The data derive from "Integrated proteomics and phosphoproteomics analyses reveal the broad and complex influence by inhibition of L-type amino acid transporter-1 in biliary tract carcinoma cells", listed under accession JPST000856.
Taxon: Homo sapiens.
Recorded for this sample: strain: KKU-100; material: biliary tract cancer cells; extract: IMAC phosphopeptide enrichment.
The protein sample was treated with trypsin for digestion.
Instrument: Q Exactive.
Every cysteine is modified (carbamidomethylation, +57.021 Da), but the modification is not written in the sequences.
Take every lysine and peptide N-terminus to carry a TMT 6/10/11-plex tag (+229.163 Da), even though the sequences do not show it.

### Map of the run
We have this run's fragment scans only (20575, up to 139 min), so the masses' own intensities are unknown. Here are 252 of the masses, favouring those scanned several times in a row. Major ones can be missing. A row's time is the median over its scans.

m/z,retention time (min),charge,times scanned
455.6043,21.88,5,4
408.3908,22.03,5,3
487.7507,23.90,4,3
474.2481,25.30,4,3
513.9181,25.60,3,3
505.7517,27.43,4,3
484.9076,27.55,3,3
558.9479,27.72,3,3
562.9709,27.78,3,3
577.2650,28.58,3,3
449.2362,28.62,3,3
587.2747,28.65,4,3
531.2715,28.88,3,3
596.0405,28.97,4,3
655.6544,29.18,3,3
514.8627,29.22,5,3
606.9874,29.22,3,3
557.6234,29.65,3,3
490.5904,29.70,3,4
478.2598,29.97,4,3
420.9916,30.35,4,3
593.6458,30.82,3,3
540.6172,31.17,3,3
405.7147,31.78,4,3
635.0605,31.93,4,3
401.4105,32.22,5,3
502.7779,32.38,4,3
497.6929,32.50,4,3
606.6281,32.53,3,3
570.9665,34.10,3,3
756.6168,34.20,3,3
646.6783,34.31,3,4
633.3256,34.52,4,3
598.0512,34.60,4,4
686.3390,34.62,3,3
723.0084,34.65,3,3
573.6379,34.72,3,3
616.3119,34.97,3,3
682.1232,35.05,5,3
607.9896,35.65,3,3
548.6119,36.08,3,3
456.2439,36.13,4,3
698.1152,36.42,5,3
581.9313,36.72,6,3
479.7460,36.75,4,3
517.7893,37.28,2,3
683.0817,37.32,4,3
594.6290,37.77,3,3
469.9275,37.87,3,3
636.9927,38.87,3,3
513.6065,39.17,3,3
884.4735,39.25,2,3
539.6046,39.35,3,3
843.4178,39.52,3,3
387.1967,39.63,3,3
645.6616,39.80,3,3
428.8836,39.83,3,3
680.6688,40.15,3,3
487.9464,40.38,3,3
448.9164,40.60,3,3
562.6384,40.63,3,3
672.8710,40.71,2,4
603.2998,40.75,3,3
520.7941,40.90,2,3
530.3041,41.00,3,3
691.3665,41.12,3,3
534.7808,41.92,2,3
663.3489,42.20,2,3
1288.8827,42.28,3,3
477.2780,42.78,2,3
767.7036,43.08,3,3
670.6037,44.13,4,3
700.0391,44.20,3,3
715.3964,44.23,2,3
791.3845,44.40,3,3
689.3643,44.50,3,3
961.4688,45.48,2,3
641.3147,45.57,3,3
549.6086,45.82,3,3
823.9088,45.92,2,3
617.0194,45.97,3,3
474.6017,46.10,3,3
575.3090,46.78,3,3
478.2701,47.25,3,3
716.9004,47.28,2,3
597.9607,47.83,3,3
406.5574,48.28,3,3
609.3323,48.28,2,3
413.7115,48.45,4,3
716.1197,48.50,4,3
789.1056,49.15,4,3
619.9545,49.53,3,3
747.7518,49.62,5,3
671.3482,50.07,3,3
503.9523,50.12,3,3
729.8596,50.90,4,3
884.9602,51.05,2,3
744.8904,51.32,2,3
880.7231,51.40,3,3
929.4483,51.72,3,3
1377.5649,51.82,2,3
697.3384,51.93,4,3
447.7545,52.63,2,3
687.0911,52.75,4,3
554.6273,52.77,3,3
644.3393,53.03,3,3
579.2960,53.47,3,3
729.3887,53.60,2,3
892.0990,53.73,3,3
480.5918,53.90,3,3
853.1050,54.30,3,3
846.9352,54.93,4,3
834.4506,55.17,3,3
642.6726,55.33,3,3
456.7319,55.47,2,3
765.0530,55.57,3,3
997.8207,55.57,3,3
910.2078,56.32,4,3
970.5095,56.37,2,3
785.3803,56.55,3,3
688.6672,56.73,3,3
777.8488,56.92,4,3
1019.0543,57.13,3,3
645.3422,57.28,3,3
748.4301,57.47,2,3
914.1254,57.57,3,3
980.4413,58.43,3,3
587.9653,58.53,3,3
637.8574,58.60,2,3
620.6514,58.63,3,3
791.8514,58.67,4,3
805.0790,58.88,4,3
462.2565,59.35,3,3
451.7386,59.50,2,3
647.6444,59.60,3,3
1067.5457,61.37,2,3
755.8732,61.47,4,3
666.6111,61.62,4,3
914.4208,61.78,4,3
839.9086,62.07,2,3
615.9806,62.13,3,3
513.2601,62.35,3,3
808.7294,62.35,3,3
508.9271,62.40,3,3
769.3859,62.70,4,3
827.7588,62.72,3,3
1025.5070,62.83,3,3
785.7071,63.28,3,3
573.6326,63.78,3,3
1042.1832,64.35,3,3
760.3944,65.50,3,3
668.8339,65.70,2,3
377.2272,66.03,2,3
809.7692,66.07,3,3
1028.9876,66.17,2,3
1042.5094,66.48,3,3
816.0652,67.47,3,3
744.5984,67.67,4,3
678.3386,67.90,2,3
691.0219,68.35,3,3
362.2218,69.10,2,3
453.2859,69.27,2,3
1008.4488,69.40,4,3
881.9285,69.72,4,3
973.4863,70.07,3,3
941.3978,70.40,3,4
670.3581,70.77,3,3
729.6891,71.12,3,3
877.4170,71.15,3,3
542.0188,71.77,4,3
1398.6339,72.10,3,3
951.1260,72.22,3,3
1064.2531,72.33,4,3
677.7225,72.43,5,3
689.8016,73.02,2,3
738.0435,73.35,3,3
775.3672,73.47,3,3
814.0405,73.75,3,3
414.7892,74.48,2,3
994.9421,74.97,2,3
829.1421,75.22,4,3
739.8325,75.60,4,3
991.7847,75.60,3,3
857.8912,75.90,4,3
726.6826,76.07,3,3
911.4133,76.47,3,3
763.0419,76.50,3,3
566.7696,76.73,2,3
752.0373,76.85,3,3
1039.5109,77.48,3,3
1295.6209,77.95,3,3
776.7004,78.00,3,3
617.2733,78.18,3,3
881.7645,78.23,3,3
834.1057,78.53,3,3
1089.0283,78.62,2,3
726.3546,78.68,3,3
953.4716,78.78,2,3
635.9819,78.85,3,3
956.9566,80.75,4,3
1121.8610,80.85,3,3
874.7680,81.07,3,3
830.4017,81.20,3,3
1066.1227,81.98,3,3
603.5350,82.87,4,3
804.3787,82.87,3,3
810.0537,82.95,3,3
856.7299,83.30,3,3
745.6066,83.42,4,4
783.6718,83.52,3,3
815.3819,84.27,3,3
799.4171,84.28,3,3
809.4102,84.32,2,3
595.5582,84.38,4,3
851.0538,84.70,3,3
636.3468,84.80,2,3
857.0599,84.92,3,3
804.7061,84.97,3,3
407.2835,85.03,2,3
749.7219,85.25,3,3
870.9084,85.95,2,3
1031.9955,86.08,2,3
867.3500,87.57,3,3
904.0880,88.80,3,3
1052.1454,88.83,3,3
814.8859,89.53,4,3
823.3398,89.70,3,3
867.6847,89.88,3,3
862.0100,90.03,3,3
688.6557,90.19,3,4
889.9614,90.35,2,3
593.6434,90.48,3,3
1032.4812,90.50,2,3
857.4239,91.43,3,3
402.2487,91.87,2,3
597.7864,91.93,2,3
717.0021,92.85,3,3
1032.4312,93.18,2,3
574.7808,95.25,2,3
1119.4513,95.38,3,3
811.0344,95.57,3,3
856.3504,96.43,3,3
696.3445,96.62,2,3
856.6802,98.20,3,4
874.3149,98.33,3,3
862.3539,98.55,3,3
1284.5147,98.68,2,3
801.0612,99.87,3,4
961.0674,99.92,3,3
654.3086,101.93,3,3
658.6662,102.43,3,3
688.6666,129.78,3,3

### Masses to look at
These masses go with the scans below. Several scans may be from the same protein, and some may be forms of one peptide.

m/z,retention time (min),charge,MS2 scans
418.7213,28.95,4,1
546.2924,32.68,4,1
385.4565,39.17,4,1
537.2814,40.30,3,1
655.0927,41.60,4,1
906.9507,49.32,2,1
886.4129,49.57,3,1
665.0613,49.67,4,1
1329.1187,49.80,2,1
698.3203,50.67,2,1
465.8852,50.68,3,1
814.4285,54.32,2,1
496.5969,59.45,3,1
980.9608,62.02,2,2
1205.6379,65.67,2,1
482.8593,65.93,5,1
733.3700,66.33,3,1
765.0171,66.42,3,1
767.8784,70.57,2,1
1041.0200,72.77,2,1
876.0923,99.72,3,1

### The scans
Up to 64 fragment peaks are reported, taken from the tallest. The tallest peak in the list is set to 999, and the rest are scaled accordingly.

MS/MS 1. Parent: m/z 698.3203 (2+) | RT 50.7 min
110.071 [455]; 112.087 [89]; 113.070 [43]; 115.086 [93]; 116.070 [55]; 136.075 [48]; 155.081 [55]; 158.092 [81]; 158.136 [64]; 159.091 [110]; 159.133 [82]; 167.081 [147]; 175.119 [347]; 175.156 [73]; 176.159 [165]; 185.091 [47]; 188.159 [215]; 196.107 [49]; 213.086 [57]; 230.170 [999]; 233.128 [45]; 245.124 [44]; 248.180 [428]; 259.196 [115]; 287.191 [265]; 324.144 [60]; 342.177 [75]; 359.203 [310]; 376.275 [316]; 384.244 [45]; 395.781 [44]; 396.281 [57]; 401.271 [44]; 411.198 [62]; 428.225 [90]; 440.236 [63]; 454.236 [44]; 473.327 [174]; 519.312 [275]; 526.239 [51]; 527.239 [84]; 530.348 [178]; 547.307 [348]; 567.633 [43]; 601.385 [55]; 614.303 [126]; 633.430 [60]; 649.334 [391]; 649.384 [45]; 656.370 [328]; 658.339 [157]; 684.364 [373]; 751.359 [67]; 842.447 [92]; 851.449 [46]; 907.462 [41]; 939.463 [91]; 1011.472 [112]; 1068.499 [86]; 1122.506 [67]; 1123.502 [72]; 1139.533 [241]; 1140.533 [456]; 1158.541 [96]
Fragment assignments:
mz,ion
110.071,Imm-H
112.087,Imm-R-NH3
136.075,Imm-Y
158.092,y1-NH3+
159.091,Imm-W
175.119,y1+
230.170,whole tag
245.124,y2-NH3+
259.196,a1+
287.191,b1+
342.177,y3-NH3+
359.203,y3+
384.244,b2+
428.225,y4-H3PO4+
519.312,a3+
547.307,b3+
614.303,y5-H3PO4+
649.334,precursor-H3PO4++
656.370,a4+
684.364,b4+
751.359,y6-H3PO4+
939.463,b6-H3PO4+
1011.472,y8-H3PO4+
Candidate: GPYHWS[+79.9663]PSR
Estimated probability: 90%

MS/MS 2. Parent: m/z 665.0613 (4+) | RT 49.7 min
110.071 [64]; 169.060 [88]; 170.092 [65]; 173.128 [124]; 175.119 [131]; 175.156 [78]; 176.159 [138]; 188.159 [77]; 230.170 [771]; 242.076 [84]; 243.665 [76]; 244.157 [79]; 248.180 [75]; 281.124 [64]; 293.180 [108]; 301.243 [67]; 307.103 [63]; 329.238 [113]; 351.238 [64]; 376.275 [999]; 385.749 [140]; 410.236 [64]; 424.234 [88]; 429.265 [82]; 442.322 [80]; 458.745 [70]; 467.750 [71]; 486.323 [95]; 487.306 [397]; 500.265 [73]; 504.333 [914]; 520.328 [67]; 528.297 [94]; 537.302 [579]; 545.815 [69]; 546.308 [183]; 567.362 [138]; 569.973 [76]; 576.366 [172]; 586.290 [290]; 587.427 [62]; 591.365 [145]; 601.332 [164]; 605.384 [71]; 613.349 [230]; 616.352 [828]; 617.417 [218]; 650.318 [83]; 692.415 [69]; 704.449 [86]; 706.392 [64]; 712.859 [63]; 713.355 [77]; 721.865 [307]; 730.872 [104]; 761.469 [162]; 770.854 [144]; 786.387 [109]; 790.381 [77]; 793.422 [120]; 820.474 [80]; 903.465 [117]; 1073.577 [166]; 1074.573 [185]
Fragment assignments:
mz,ion
230.170,whole tag
244.157,y2-NH3++
351.238,b2++
376.275,y1+
385.749,b3-H3PO4++
429.265,b4-H3PO4++
486.323,y2-H2O+
487.306,y2-NH3+
504.333,y2+
537.302,b6-H3PO4++
586.290,b6++
587.427,b1+
601.332,b7-H3PO4++
617.417,y3+
650.318,b7++
704.449,y4+
761.469,y5+
770.854,b10-H3PO4++
Candidate: KNS[+79.9663]STDQGS[+79.9663]DEEGSLQK
Estimated probability: 90%
Could also be: KNSS[+79.9663]TDQGS[+79.9663]DEEGSLQK [10%]
The site of the modification is ambiguous.

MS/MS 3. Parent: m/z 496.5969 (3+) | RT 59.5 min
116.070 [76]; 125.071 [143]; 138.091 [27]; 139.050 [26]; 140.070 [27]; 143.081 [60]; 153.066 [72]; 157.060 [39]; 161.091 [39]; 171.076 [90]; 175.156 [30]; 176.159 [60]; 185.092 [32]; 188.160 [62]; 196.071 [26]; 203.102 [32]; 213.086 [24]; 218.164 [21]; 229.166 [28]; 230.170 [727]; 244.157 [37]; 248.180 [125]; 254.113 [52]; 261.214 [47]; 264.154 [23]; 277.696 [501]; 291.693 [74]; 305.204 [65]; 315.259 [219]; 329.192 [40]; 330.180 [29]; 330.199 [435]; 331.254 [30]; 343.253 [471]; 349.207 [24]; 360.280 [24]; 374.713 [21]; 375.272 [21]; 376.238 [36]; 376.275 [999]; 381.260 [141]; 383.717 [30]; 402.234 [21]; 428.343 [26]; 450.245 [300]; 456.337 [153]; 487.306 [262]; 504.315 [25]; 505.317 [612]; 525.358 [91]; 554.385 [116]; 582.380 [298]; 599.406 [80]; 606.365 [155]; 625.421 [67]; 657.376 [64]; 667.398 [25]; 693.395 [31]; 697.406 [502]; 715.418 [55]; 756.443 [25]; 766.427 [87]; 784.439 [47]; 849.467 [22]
Fragment assignments:
mz,ion
230.170,whole tag
244.157,y2-H2O++
315.259,a1+
343.253,b1+
376.275,y1+
428.343,a2+
456.337,b2+
487.306,y2-H2O+
505.317,y2+
525.358,b3-H3PO4+
582.380,b4-H3PO4+
606.365,y3+
693.395,y4+
697.406,b5-H3PO4+
784.439,b6-H3PO4+
Candidate: LLS[+79.9663]GDSTEK
Estimated probability: 99%

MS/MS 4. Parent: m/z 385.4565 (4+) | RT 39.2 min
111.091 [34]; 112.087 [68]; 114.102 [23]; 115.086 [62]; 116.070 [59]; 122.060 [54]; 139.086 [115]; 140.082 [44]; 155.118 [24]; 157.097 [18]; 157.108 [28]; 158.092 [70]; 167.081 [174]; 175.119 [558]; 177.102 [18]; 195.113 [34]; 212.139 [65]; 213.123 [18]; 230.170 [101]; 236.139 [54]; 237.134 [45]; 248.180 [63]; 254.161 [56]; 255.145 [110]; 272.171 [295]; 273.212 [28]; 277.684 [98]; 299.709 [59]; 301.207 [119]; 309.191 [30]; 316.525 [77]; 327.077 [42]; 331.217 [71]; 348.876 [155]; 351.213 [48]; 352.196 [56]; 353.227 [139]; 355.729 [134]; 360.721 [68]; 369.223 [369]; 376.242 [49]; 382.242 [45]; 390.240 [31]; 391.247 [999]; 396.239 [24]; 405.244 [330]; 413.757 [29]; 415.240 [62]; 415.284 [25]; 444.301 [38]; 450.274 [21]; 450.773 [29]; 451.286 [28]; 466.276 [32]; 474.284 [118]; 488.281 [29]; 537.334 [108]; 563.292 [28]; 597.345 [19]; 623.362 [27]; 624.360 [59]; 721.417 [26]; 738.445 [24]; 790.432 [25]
Fragment assignments:
mz,ion
112.087,Imm-R-NH3
157.108,y1-H2O+
158.092,y1-NH3+
175.119,y1+
195.113,internal PP
230.170,whole tag
254.161,y2-H2O+
255.145,y2-NH3+
272.171,y2+
273.212,a1+
277.684,b3++
301.207,b1+
351.213,y3-H2O+
352.196,y3-NH3+
360.721,b5-H2O++
369.223,y3+
396.239,b6-H2O++
405.244,b6++
466.276,y4+
488.281,b8-H3PO4++
537.334,b3-NH3+
721.417,b5-NH3+
738.445,b5+
Candidate: APRPSAPS[+79.9663]PPPR
Estimated probability: 90%
Could also be: APRPS[+79.9663]APSPPPR [10%]
The site of the modification is ambiguous.

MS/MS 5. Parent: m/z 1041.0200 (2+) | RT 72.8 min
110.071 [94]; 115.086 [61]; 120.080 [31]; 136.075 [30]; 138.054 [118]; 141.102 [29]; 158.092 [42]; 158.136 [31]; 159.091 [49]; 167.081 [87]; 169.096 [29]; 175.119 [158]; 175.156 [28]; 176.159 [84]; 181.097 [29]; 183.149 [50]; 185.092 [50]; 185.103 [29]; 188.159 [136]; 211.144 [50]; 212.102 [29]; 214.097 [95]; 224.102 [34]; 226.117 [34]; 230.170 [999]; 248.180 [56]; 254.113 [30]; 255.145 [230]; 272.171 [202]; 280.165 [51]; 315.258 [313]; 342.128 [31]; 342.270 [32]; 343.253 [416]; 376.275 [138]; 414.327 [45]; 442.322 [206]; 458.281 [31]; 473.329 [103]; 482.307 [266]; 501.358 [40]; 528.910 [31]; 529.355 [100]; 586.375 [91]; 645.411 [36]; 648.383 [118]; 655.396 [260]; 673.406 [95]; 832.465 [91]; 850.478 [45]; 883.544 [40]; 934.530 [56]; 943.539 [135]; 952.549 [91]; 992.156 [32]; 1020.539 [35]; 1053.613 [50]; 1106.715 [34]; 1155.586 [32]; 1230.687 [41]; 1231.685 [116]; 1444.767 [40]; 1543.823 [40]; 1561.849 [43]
Fragment assignments:
mz,ion
158.092,y1-NH3+
167.081,internal SP-H2O
175.119,y1+
183.149,internal PI-CO
185.092,internal SP
211.144,internal PI
230.170,whole tag
255.145,y2-NH3+
272.171,y2+
315.258,a1+
343.253,b1+
414.327,a2+
442.322,b2+
482.307,y4+
501.358,a3+
529.355,b3+
586.375,b4+
645.411,a5+
648.383,y6-H3PO4+
655.396,b5-H2O+
673.406,b5+
832.465,y8-H3PO4+
883.544,b7+
1053.613,b9-H3PO4+
Candidate: IVSGSPIST[+79.9663]PSPS[+79.9663]PLPR
Estimated probability: 40%
Could also be: IVSGSPIS[+79.9663]TPSPS[+79.9663]PLPR [25%]; IVSGS[+79.9663]PISTPSPS[+79.9663]PLPR [20%]; other [15%]
The site of the modification is ambiguous.

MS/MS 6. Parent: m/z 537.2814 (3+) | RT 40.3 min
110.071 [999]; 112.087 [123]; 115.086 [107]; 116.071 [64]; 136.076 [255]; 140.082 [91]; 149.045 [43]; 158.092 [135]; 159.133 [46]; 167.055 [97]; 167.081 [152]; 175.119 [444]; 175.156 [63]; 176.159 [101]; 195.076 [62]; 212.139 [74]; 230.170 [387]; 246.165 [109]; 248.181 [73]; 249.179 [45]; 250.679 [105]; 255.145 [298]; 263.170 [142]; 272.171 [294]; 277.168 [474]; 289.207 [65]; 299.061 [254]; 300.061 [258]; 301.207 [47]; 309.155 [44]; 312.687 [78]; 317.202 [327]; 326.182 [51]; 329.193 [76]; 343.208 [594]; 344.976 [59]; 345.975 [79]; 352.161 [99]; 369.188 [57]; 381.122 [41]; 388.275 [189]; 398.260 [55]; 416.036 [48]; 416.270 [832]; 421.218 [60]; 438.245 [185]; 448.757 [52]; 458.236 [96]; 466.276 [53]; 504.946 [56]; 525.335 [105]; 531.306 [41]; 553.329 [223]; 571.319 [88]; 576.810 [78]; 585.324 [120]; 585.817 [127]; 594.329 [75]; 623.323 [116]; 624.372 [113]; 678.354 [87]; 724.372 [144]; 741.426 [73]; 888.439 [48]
Fragment assignments:
mz,ion
112.087,Imm-R-NH3
158.092,y1-NH3+
175.119,y1+
230.170,whole tag
255.145,y2-NH3+
272.171,y2+
326.182,y3-NH3+
343.208,y3+
458.236,y4+
571.319,y5+
585.324,b8-H3PO4++
741.426,y7+
Candidate: RRCS[+79.9663]GLLDAPR
Estimated probability: 90%

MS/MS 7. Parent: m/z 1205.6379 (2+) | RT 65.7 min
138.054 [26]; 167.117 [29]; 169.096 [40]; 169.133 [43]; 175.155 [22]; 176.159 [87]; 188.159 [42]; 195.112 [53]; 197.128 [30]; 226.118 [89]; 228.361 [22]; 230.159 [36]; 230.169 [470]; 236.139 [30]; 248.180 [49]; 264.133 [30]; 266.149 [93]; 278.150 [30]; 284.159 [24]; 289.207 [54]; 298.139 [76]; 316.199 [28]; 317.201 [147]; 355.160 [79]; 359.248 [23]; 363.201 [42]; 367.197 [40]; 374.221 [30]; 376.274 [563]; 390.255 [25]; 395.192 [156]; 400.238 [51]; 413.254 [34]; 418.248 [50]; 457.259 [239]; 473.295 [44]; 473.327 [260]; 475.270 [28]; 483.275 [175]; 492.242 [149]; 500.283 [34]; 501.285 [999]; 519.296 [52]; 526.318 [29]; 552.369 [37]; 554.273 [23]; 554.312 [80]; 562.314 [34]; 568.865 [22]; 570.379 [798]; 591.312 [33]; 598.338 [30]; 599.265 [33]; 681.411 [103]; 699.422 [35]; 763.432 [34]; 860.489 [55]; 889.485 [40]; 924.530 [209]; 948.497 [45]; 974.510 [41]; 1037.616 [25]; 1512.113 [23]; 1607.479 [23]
Fragment assignments:
mz,ion
167.117,internal PP-CO
169.096,internal PA
169.133,internal PV-CO
195.112,internal PP
197.128,internal PV
226.118,internal PQ
230.169,whole tag
266.149,internal PPA
289.207,a1+
298.139,internal PAE
317.201,b1+
355.160,internal PQE
359.248,y1-NH3+
363.201,internal PPPA
376.274,y1+
390.255,a2+
395.192,internal PPAE
400.238,b2-H2O+
418.248,b2+
473.327,y2+
492.242,internal PPPAE
501.285,b3-H2O+
519.296,b3+
552.369,y3-H2O+
570.379,y3+
591.312,internal PPAEPV
598.338,b4-H2O+
681.411,y4-H2O+
699.422,y4+
924.530,y6+
1037.616,y7+
Candidate: STTPPPAEPVS[+79.9663]LPQEPPK
Estimated probability: 80%
Could also be: STT[+79.9663]PPPAEPVSLPQEPPK [15%]
The site of the modification is ambiguous.

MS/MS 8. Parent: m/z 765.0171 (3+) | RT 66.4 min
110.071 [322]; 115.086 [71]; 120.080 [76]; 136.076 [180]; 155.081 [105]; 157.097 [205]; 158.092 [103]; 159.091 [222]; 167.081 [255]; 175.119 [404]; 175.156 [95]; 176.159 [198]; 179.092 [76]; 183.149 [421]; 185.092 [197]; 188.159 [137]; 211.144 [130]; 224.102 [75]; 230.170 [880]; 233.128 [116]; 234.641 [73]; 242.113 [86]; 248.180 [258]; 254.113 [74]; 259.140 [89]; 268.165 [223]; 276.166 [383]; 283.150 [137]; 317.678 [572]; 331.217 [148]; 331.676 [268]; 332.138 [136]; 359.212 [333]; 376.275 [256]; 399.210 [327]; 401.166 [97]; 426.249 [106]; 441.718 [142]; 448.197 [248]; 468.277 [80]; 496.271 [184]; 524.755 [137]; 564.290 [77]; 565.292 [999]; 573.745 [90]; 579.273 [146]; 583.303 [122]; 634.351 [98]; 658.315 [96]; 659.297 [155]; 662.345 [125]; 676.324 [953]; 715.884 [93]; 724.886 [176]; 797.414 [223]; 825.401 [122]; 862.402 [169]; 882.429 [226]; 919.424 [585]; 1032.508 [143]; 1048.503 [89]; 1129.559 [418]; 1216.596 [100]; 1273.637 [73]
Fragment assignments:
mz,ion
110.071,Imm-H
136.076,Imm-Y
155.081,internal GP
157.097,internal PS-CO
158.092,y1-NH3+
159.091,Imm-W
167.081,internal PS-H2O
175.119,y1+
183.149,internal PL-CO
185.092,internal PS
211.144,internal PL
224.102,internal GPS-H2O
230.170,whole tag
242.113,internal GPS
259.140,y2-NH3+
268.165,internal PLG
276.166,y2+
283.150,b3-H3PO4++
331.217,a1+
331.676,b4-H3PO4++
332.138,b3++
359.212,b1+
401.166,internal PSSE
441.718,b6-H3PO4++
468.277,a2+
496.271,b2+
573.745,b8-H2O++
579.273,y5+
658.315,y6-H2O+
659.297,y6-NH3+
662.345,b4-H3PO4+
676.324,y6+
825.401,b5-H3PO4+
862.402,y7+
882.429,b6-H3PO4+
919.424,y8+
1032.508,y9+
1129.559,y10+
1216.596,y11+
Candidate: EHS[+79.9663]PYGPSPLGWPSSETR
Estimated probability: 90%

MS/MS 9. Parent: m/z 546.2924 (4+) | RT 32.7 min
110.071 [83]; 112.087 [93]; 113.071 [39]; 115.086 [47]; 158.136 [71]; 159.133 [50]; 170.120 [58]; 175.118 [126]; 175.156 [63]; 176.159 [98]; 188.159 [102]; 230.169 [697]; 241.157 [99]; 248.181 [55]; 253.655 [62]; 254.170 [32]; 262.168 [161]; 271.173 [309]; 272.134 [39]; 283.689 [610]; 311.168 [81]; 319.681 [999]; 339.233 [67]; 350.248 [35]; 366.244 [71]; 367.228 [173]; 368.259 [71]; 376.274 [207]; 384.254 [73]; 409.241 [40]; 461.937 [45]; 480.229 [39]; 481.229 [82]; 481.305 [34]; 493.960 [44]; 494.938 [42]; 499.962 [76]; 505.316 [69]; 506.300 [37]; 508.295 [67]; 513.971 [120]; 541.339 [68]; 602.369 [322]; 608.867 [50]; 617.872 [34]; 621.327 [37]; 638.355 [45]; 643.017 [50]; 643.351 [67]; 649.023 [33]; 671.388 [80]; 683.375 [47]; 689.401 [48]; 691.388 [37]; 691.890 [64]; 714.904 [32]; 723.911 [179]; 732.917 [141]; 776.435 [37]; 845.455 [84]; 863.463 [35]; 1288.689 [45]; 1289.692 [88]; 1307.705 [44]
Fragment assignments:
mz,ion
110.071,Imm-H
112.087,Imm-R-NH3
230.169,whole tag
253.655,b2-NH3++
262.168,b2++
339.233,a1+
367.228,b1+
376.274,y1+
505.316,y2+
506.300,b2-NH3+
602.369,y3+
608.867,y7-H2O++
617.872,y7++
671.388,y4-H2O+
689.401,y4+
723.911,y9-H3PO4++
Candidate: HRNT[+79.9663]ETSKSPEK selected as M+1
Estimated probability: 85%
Could also be: other [15%]

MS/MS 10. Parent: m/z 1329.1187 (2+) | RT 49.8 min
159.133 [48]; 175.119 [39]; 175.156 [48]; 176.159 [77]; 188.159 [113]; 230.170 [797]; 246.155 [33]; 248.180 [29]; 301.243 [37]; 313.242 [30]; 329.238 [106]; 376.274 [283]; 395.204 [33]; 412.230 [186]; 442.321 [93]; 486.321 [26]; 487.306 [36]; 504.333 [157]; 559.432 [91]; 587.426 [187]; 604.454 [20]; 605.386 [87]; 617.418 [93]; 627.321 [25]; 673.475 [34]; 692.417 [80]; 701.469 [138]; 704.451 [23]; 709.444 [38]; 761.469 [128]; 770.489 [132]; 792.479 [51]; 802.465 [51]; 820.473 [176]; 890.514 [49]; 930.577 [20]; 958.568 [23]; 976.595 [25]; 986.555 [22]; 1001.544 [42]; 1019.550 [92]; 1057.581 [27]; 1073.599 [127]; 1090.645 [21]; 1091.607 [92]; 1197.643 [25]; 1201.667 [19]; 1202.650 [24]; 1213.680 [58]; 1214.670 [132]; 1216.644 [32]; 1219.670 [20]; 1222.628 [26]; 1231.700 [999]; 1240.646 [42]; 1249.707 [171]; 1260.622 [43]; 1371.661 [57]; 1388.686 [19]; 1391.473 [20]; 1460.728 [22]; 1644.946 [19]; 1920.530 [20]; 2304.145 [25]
The same neutral mass as scan 2, at another charge and at about the same time. Recurring here: scan 2's b1+, y1+, y2+, y3+, y4+ and y5+.
Fragment assignments:
mz,ion
230.170,whole tag
376.274,y1+
486.321,y2-H2O+
487.306,y2-NH3+
504.333,y2+
559.432,a1+
587.426,b1+
617.418,y3+
673.475,a2+
701.469,b2+
704.451,y4+
761.469,y5+
770.489,b3-H3PO4+
890.514,y6+
958.568,b5-H3PO4+
1001.544,y7-H2O+
1019.550,y7+
1073.599,b6-H3PO4+
1260.622,y10-H3PO4+
1388.686,y11-H3PO4+
Candidate: KNS[+79.9663]STDQGS[+79.9663]DEEGSLQK
Estimated probability: 55%
Could also be: KNSST[+79.9663]DQGS[+79.9663]DEEGSLQK [20%]; KNSS[+79.9663]TDQGS[+79.9663]DEEGSLQK [20%]
The site of the modification is ambiguous.

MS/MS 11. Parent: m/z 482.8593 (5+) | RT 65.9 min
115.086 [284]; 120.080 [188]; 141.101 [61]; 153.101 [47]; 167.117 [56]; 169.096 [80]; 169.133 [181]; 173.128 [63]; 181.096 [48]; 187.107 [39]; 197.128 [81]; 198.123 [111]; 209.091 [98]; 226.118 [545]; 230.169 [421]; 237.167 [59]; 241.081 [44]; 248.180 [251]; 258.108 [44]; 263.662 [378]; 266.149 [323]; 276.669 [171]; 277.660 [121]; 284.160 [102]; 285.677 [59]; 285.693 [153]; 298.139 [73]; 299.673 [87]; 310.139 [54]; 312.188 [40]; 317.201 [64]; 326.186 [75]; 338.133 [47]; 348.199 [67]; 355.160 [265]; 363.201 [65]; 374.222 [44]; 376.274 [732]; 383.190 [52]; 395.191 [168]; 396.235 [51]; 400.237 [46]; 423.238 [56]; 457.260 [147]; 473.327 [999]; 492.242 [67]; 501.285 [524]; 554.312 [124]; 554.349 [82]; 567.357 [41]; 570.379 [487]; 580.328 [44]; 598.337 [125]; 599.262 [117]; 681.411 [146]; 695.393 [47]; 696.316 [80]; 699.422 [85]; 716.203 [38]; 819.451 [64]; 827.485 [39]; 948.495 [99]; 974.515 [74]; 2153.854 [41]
Fragment assignments:
mz,ion
141.101,internal PA-CO
169.096,internal PA
169.133,internal PV-CO
187.107,internal VS
197.128,internal PV
198.123,internal PQ-CO
226.118,internal PQ
230.169,whole tag
237.167,y2++
258.108,internal QE
266.149,internal PPA
284.160,internal PVS
285.693,y3++
298.139,internal PAE
317.201,b1+
355.160,internal PQE
363.201,internal PPPA
376.274,y1+
395.191,internal PPAE
400.237,b2-H3PO4+
473.327,y2+
492.242,internal PPPAE
501.285,b3-H3PO4+
554.312,y8-NH3++
570.379,y3+
598.337,b4-H3PO4+
599.262,b3+
681.411,y4-H2O+
695.393,b5-H3PO4+
696.316,b4+
699.422,y4+
827.485,y5+
Candidate: ST[+79.9663]TPPPAEPVSLPQEPPK
Estimated probability: 55%
Could also be: STT[+79.9663]PPPAEPVSLPQEPPK [45%]
The site of the modification is ambiguous.

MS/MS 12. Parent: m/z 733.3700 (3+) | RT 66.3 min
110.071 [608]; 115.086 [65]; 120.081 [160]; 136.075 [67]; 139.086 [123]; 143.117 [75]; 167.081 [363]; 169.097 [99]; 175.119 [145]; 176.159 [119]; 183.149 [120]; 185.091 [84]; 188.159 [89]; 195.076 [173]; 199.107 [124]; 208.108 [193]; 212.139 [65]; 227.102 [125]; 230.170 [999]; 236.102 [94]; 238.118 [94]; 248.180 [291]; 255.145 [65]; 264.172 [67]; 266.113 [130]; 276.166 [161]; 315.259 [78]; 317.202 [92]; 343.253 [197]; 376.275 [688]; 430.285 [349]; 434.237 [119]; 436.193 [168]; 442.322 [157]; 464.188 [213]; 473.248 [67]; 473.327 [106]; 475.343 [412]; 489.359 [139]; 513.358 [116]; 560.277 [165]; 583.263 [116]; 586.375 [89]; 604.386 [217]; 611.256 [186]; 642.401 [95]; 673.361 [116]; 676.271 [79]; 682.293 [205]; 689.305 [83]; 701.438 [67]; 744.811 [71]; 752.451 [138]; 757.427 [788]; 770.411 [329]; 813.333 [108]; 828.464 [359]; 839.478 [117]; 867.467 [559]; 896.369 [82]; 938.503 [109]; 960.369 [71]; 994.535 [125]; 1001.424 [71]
Fragment assignments:
mz,ion
175.119,y1+
230.170,whole tag
255.145,y2-NH3+
315.259,a1+
343.253,b1+
434.237,y9++
442.322,b2+
473.248,y5+
513.358,b3+
560.277,y6+
642.401,b4+
673.361,y7+
757.427,b5+
770.411,y8+
828.464,b6+
867.467,y9+
938.503,y10+
994.535,b8-H3PO4+
Candidate: LVAEDAPS[+79.9663]PAAPPLSSGGPR
Estimated probability: 99%

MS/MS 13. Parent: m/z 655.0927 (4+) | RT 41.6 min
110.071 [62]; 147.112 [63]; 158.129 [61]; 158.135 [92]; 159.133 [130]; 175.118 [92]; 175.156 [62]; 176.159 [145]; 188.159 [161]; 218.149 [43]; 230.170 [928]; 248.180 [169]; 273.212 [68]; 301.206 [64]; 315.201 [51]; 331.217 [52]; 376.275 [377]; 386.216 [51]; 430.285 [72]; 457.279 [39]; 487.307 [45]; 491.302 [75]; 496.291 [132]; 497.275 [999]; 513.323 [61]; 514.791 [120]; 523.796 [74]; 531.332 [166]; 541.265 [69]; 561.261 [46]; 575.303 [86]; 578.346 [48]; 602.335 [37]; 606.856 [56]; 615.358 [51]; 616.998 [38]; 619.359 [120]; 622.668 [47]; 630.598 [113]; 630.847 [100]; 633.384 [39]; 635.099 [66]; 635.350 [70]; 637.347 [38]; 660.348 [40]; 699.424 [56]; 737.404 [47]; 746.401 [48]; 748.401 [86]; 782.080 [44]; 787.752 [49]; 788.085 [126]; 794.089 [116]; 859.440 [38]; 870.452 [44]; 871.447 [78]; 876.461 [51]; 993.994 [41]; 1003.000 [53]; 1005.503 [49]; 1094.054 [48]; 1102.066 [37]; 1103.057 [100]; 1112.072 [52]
Fragment assignments:
mz,ion
230.170,whole tag
273.212,a1+
301.206,b1+
376.275,y1+
457.279,b5-H3PO4++
491.302,y2+
514.791,b6-H3PO4++
602.335,y3-NH3+
619.359,y3+
630.598,precursor-H3PO4++++
630.847,precursor-H3PO4++++ isotope
737.404,y8-H2O++
746.401,y8++
748.401,y4+
859.440,y5-NH3+
871.447,b9++
876.461,y5+
1005.503,y6+
Candidate: AGKES[+79.9663]DEKEQEQDK
Estimated probability: 99%

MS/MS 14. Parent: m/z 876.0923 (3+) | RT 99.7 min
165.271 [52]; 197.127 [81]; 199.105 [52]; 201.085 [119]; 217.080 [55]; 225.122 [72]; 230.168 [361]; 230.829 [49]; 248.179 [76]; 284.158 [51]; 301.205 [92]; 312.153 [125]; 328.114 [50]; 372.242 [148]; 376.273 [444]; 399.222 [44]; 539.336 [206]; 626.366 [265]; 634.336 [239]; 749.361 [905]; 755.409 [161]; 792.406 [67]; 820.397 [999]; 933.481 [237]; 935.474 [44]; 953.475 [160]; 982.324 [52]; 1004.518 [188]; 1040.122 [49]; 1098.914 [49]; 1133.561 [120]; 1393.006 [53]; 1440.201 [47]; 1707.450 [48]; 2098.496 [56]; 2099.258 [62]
Fragment assignments:
mz,ion
201.085,internal AE
217.080,internal DT
230.168,whole tag
301.205,b1+
372.242,b2+
376.273,y1+
539.336,y2+
626.366,y3+
634.336,b4+
749.361,b5+
755.409,y4+
792.406,a6+
820.397,b6+
933.481,b7+
953.475,y6-H3PO4+
1004.518,b8+
1133.561,b9+
Candidate: AAFDDAIAELDTLS[+79.9663]EESYK
Estimated probability: 95%
Could also be: AAFDDAIAELDT[+79.9663]LSEESYK [5%]
The site of the modification is ambiguous.

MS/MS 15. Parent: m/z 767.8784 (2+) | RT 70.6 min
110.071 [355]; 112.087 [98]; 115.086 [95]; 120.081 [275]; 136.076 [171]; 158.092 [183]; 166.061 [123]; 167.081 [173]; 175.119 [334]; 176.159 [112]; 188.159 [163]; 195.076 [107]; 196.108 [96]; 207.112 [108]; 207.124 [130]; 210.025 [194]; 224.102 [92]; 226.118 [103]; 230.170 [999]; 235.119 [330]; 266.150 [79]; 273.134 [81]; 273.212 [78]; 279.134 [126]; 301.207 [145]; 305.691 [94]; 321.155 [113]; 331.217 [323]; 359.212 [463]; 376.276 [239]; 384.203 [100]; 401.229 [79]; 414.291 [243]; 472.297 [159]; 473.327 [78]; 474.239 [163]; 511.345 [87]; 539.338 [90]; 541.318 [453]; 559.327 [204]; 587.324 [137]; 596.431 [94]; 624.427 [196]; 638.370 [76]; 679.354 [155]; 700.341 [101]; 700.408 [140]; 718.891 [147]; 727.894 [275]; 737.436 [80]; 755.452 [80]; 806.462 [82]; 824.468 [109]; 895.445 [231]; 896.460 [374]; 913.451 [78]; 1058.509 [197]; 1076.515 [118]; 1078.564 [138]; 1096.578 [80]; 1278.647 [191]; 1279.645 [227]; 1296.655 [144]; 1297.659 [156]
Fragment assignments:
mz,ion
112.087,Imm-R-NH3
120.081,Imm-F
136.076,Imm-Y
158.092,y1-NH3+
175.119,y1+
230.170,whole tag
321.155,y2-NH3+
331.217,a1+
359.212,b1+
472.297,b2+
541.318,b3-H3PO4+
638.370,b4-H3PO4+
700.341,y5+
718.891,precursor-H3PO4++
737.436,b5-H3PO4+
824.468,b6-H3PO4+
896.460,y7+
1078.564,y9-H3PO4+
Candidate: ELS[+79.9663]PVSFQYR
Estimated probability: 98%

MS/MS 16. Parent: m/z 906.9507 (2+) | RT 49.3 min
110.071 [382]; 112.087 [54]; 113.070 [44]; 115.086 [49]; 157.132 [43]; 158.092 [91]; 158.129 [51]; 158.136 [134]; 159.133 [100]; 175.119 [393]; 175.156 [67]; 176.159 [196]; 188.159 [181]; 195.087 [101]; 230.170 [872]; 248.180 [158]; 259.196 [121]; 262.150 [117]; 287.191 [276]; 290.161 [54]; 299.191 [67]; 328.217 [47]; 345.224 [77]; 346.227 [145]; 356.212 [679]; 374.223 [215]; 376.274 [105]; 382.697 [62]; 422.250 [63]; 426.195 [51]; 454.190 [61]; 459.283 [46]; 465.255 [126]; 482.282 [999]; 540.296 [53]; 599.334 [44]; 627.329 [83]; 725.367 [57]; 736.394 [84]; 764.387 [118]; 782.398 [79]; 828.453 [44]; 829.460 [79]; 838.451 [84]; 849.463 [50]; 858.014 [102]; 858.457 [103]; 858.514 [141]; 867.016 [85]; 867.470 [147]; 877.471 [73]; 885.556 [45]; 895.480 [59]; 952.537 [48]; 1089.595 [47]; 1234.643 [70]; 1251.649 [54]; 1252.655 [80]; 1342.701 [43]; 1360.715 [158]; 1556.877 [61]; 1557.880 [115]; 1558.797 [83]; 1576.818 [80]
Fragment assignments:
mz,ion
110.071,Imm-H
112.087,Imm-R-NH3
158.092,y1-NH3+
175.119,y1+
195.087,internal HG
230.170,whole tag
259.196,a1+
287.191,b1+
345.224,y3+
356.212,b2-H3PO4+
426.195,a2+
454.190,b2+
465.255,y4-NH3+
482.282,y4+
540.296,b4-H3PO4+
627.329,b5-H3PO4+
725.367,y7+
764.387,b6-H3PO4+
838.451,y8+
877.471,b7-H3PO4+
Candidate: GS[+79.9663]PSSHLLGADHGLR
Estimated probability: 60%
Could also be: GSPS[+79.9663]SHLLGADHGLR [25%]; GSPSS[+79.9663]HLLGADHGLR [15%]
The site of the modification is ambiguous.

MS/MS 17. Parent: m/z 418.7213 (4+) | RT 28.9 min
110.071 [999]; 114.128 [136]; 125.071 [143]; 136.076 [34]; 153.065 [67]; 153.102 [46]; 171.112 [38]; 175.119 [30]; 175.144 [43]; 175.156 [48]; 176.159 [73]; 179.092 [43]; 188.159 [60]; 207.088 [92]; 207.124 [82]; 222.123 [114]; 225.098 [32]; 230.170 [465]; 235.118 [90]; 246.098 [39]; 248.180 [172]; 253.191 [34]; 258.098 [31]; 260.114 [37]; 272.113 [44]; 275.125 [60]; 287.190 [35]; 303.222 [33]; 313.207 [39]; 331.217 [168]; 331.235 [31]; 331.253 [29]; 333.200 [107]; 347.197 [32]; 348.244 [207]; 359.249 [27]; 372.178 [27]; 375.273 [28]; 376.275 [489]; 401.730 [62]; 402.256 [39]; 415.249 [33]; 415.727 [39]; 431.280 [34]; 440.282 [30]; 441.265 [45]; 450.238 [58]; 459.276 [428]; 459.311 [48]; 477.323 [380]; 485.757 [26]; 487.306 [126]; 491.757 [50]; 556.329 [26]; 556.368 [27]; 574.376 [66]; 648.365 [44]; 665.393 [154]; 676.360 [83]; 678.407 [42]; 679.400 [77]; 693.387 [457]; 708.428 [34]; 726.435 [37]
Fragment assignments:
mz,ion
110.071,Imm-H
207.124,internal PH-CO
230.170,whole tag
235.118,internal PH
275.125,internal HH
303.222,a1+
331.217,b1+
347.197,b4++
359.249,y1-NH3+
372.178,internal PHH
376.275,y1+
415.727,b5++
431.280,a2+
441.265,b2-H2O+
450.238,b6-H3PO4++
459.276,b2+
459.311,y2-H2O+
477.323,y2+
556.329,b3+
556.368,y3-H2O+
574.376,y3+
665.393,a4+
676.360,b4-NH3+
693.387,b4+
Candidate: TQPHHS[+79.9663]TPTK
Estimated probability: 75%
Could also be: TQPHHST[+79.9663]PTK [25%]
The site of the modification is ambiguous.

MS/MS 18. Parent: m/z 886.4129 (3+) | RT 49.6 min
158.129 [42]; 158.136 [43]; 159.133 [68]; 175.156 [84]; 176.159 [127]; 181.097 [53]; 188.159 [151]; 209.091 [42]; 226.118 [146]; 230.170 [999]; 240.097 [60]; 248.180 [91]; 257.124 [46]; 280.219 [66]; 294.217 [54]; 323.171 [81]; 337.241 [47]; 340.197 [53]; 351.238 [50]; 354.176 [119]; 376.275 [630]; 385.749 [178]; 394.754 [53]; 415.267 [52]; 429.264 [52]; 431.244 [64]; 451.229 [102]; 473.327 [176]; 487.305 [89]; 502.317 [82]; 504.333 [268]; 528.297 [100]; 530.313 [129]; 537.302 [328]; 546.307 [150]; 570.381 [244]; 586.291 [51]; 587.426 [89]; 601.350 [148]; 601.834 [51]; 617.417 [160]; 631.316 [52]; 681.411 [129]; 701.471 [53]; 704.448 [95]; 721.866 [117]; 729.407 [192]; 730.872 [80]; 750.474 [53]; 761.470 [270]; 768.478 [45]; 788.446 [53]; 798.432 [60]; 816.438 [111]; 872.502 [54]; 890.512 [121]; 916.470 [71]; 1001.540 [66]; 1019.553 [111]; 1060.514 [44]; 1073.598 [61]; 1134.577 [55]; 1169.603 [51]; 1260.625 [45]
The same neutral mass as scan 2, at another charge and at about the same time. The peaks in common include scan 2's b1+, b2++, b6++, y1+, y2+, y3+, y4+ and y5+.
Fragment assignments:
mz,ion
230.170,whole tag
294.217,b1++
351.238,b2++
376.275,y1+
385.749,b3-H3PO4++
429.264,b4-H3PO4++
487.305,y2-NH3+
504.333,y2+
537.302,b6-H3PO4++
586.291,b6++
587.426,b1+
617.417,y3+
701.471,b2+
704.448,y4+
761.470,y5+
872.502,y6-H2O+
890.512,y6+
1001.540,y7-H2O+
1019.553,y7+
1073.598,b6-H3PO4+
1134.577,y8+
1260.625,y10-H3PO4+
Candidate: KNS[+79.9663]STDQGS[+79.9663]DEEGSLQK
Estimated probability: 60%
Could also be: KNSS[+79.9663]TDQGS[+79.9663]DEEGSLQK [35%]
The site of the modification is ambiguous.

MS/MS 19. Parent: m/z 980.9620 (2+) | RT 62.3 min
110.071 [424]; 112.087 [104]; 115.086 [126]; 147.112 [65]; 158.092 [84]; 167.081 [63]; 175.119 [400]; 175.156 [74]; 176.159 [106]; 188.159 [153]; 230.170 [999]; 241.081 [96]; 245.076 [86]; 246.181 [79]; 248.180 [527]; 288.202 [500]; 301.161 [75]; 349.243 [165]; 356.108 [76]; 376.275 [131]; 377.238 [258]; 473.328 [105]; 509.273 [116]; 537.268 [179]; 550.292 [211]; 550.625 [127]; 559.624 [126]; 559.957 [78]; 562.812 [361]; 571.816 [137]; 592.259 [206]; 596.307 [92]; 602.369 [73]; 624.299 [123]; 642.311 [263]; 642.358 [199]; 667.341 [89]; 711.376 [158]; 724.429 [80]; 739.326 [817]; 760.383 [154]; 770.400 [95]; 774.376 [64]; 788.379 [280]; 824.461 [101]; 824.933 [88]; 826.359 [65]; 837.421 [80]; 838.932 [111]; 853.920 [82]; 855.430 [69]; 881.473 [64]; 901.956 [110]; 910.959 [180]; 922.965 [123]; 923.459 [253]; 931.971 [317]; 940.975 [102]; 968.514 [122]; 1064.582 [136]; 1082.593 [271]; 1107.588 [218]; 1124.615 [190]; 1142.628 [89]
Fragment assignments:
mz,ion
112.087,Imm-R-NH3
158.092,y1-NH3+
175.119,y1+
230.170,whole tag
288.202,y2+
349.243,a1+
377.238,b1+
509.273,a2+
537.268,b2+
562.812,y11-H3PO4++
596.307,a3+
624.299,b3+
642.358,y6+
711.376,y7-H2O+
739.326,b4+
788.379,b13-H3PO4++
824.461,y8-H2O+
931.971,precursor-H3PO4++
1124.615,y11-H3PO4+
Candidate: FCSN[+0.9840]S[+79.9663]GRLSGPAELR
Estimated probability: 80%
Could also be: other [20%]

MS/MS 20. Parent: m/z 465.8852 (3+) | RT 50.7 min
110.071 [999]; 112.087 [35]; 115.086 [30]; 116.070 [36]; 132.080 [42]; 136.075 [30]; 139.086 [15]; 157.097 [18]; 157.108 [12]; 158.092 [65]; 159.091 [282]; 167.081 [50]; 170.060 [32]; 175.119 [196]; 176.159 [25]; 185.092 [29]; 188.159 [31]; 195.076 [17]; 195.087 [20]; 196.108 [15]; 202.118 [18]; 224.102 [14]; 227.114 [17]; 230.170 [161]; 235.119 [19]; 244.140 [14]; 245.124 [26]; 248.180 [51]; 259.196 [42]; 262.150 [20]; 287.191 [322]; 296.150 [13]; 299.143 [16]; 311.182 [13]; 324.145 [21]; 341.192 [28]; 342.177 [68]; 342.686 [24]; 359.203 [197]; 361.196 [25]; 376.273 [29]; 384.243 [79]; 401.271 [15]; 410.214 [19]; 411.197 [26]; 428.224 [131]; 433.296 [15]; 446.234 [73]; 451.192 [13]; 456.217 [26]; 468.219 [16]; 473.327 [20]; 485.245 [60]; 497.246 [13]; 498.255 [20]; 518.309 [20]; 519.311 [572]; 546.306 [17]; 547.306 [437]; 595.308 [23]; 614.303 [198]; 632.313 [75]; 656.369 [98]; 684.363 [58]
The same neutral mass as scan 1, at another charge and at about the same time. The peaks in common include scan 1's b1+, b2+, b3+, b4+, y1+ and y3+.
Fragment assignments:
mz,ion
110.071,Imm-H
112.087,Imm-R-NH3
136.075,Imm-Y
157.097,internal PS-CO
157.108,y1-H2O+
158.092,y1-NH3+
159.091,Imm-W
167.081,internal PS-H2O
175.119,y1+
185.092,internal PS
230.170,whole tag
244.140,y2-H2O+
245.124,y2-NH3+
259.196,a1+
262.150,y2+
287.191,b1+
296.150,internal HW-CO
324.145,internal HW
341.192,y3-H2O+
342.177,y3-NH3+
342.686,b4++
359.203,y3+
384.243,b2+
428.224,y4-H3PO4+
519.311,a3+
547.306,b3+
614.303,y5-H3PO4+
656.369,a4+
684.363,b4+
Candidate: GPYHWS[+79.9663]PSR
Estimated probability: 99%

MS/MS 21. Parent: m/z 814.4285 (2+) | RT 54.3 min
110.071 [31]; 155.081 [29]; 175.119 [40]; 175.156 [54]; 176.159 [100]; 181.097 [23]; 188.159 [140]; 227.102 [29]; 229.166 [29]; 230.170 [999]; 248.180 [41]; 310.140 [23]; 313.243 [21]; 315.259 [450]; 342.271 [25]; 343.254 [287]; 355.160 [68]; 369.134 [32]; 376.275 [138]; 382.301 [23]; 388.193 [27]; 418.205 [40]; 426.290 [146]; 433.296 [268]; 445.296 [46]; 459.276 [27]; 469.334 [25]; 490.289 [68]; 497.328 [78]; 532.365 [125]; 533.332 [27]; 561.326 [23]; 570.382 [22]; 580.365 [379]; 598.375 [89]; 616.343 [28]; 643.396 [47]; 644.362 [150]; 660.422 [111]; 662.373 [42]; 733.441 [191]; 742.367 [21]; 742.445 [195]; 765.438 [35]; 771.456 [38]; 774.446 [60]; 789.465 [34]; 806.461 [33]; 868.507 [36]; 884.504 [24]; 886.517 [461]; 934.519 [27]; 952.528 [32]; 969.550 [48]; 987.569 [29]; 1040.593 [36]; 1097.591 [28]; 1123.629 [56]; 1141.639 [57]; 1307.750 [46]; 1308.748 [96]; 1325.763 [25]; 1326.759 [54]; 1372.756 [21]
Fragment assignments:
mz,ion
230.170,whole tag
315.259,a1+
343.254,b1+
355.160,internal PEQ
376.275,y1+
426.290,b2-CH4SO+
433.296,y2+
490.289,b2+
497.328,b3-CH4SO+
532.365,y3+
533.332,a3+
561.326,b3+
643.396,y4-NH3+
644.362,b4-H3PO4+
660.422,y4+
765.438,precursor-H3PO4++
771.456,y5-H2O+
789.465,y5+
868.507,y6-H2O+
886.517,y6+
969.550,y7-H3PO4+
1040.593,y8-H3PO4+
1097.591,b8-H3PO4+
Candidate: IM[+15.9949]AT[+79.9663]PEQVGK
Estimated probability: 99%

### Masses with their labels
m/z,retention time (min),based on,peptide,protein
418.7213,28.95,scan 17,TQPHHS[+79.9663]TPTK (site uncertain),GTF3C1
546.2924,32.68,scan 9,HRNT[+79.9663]ETSKSPEK selected as M+1,-
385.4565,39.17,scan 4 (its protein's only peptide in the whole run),APRPSAPS[+79.9663]PPPR (site uncertain),LYSMD2 (rests on one peptide)
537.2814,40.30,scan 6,RRCS[+79.9663]GLLDAPR,MAST2
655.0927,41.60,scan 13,AGKES[+79.9663]DEKEQEQDK,PRPF40B
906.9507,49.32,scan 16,GS[+79.9663]PSSHLLGADHGLR (site uncertain),PRPF40B
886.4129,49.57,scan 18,KNS[+79.9663]STDQGS[+79.9663]DEEGSLQK (site uncertain),GTF3C1
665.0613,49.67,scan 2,KNS[+79.9663]STDQGS[+79.9663]DEEGSLQK (site uncertain),GTF3C1
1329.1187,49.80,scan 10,KNS[+79.9663]STDQGS[+79.9663]DEEGSLQK (site uncertain),GTF3C1
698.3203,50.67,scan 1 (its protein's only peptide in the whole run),GPYHWS[+79.9663]PSR,MIDN (rests on one peptide)
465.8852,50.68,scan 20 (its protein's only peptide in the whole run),GPYHWS[+79.9663]PSR,MIDN (rests on one peptide)
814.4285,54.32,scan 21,IM[+15.9949]AT[+79.9663]PEQVGK,XRCC6
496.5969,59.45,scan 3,LLS[+79.9663]GDSTEK,MAST2
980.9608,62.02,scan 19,FCSN[+0.9840]S[+79.9663]GRLSGPAELR (uncertain),"MIA2, if the peptide is right"
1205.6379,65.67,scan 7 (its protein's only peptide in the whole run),STTPPPAEPVS[+79.9663]LPQEPPK (site uncertain),G3BP2 (rests on one peptide)
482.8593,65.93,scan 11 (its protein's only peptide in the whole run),ST[+79.9663]TPPPAEPVSLPQEPPK (site uncertain),G3BP2 (rests on one peptide)
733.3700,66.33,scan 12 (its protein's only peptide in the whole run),LVAEDAPS[+79.9663]PAAPPLSSGGPR,PDE8A (rests on one peptide)
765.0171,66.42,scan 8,EHS[+79.9663]PYGPSPLGWPSSETR,MIA2
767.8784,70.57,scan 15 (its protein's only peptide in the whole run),ELS[+79.9663]PVSFQYR,RWDD4 (rests on one peptide)
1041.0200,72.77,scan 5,IVSGSPIST[+79.9663]PSPS[+79.9663]PLPR (site uncertain),YEATS2
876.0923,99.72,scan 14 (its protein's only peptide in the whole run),AAFDDAIAELDTLS[+79.9663]EESYK (site uncertain),YWHAE (rests on one peptide)

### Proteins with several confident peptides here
- Scans 2, 10, 17 and 18: 2 peptides of General transcription factor 3C polypeptide 1 (GTF3C1, Q12789). These scans cover residues 508-517 and 1060-1076 of its 2109 residues.
- Scans 3 and 6: 2 peptides of Microtubule-associated serine/threonine-protein kinase 2 (MAST2, Q6P0Q8). These scans cover residues 928-938 and 1030-1038 of its 1798 residues.
- Scans 13 and 16: 2 peptides of Pre-mRNA-processing factor 40 homolog B (PRPF40B, Q6NWY9). These scans cover residues 763-777 and 806-819 of its 871 residues.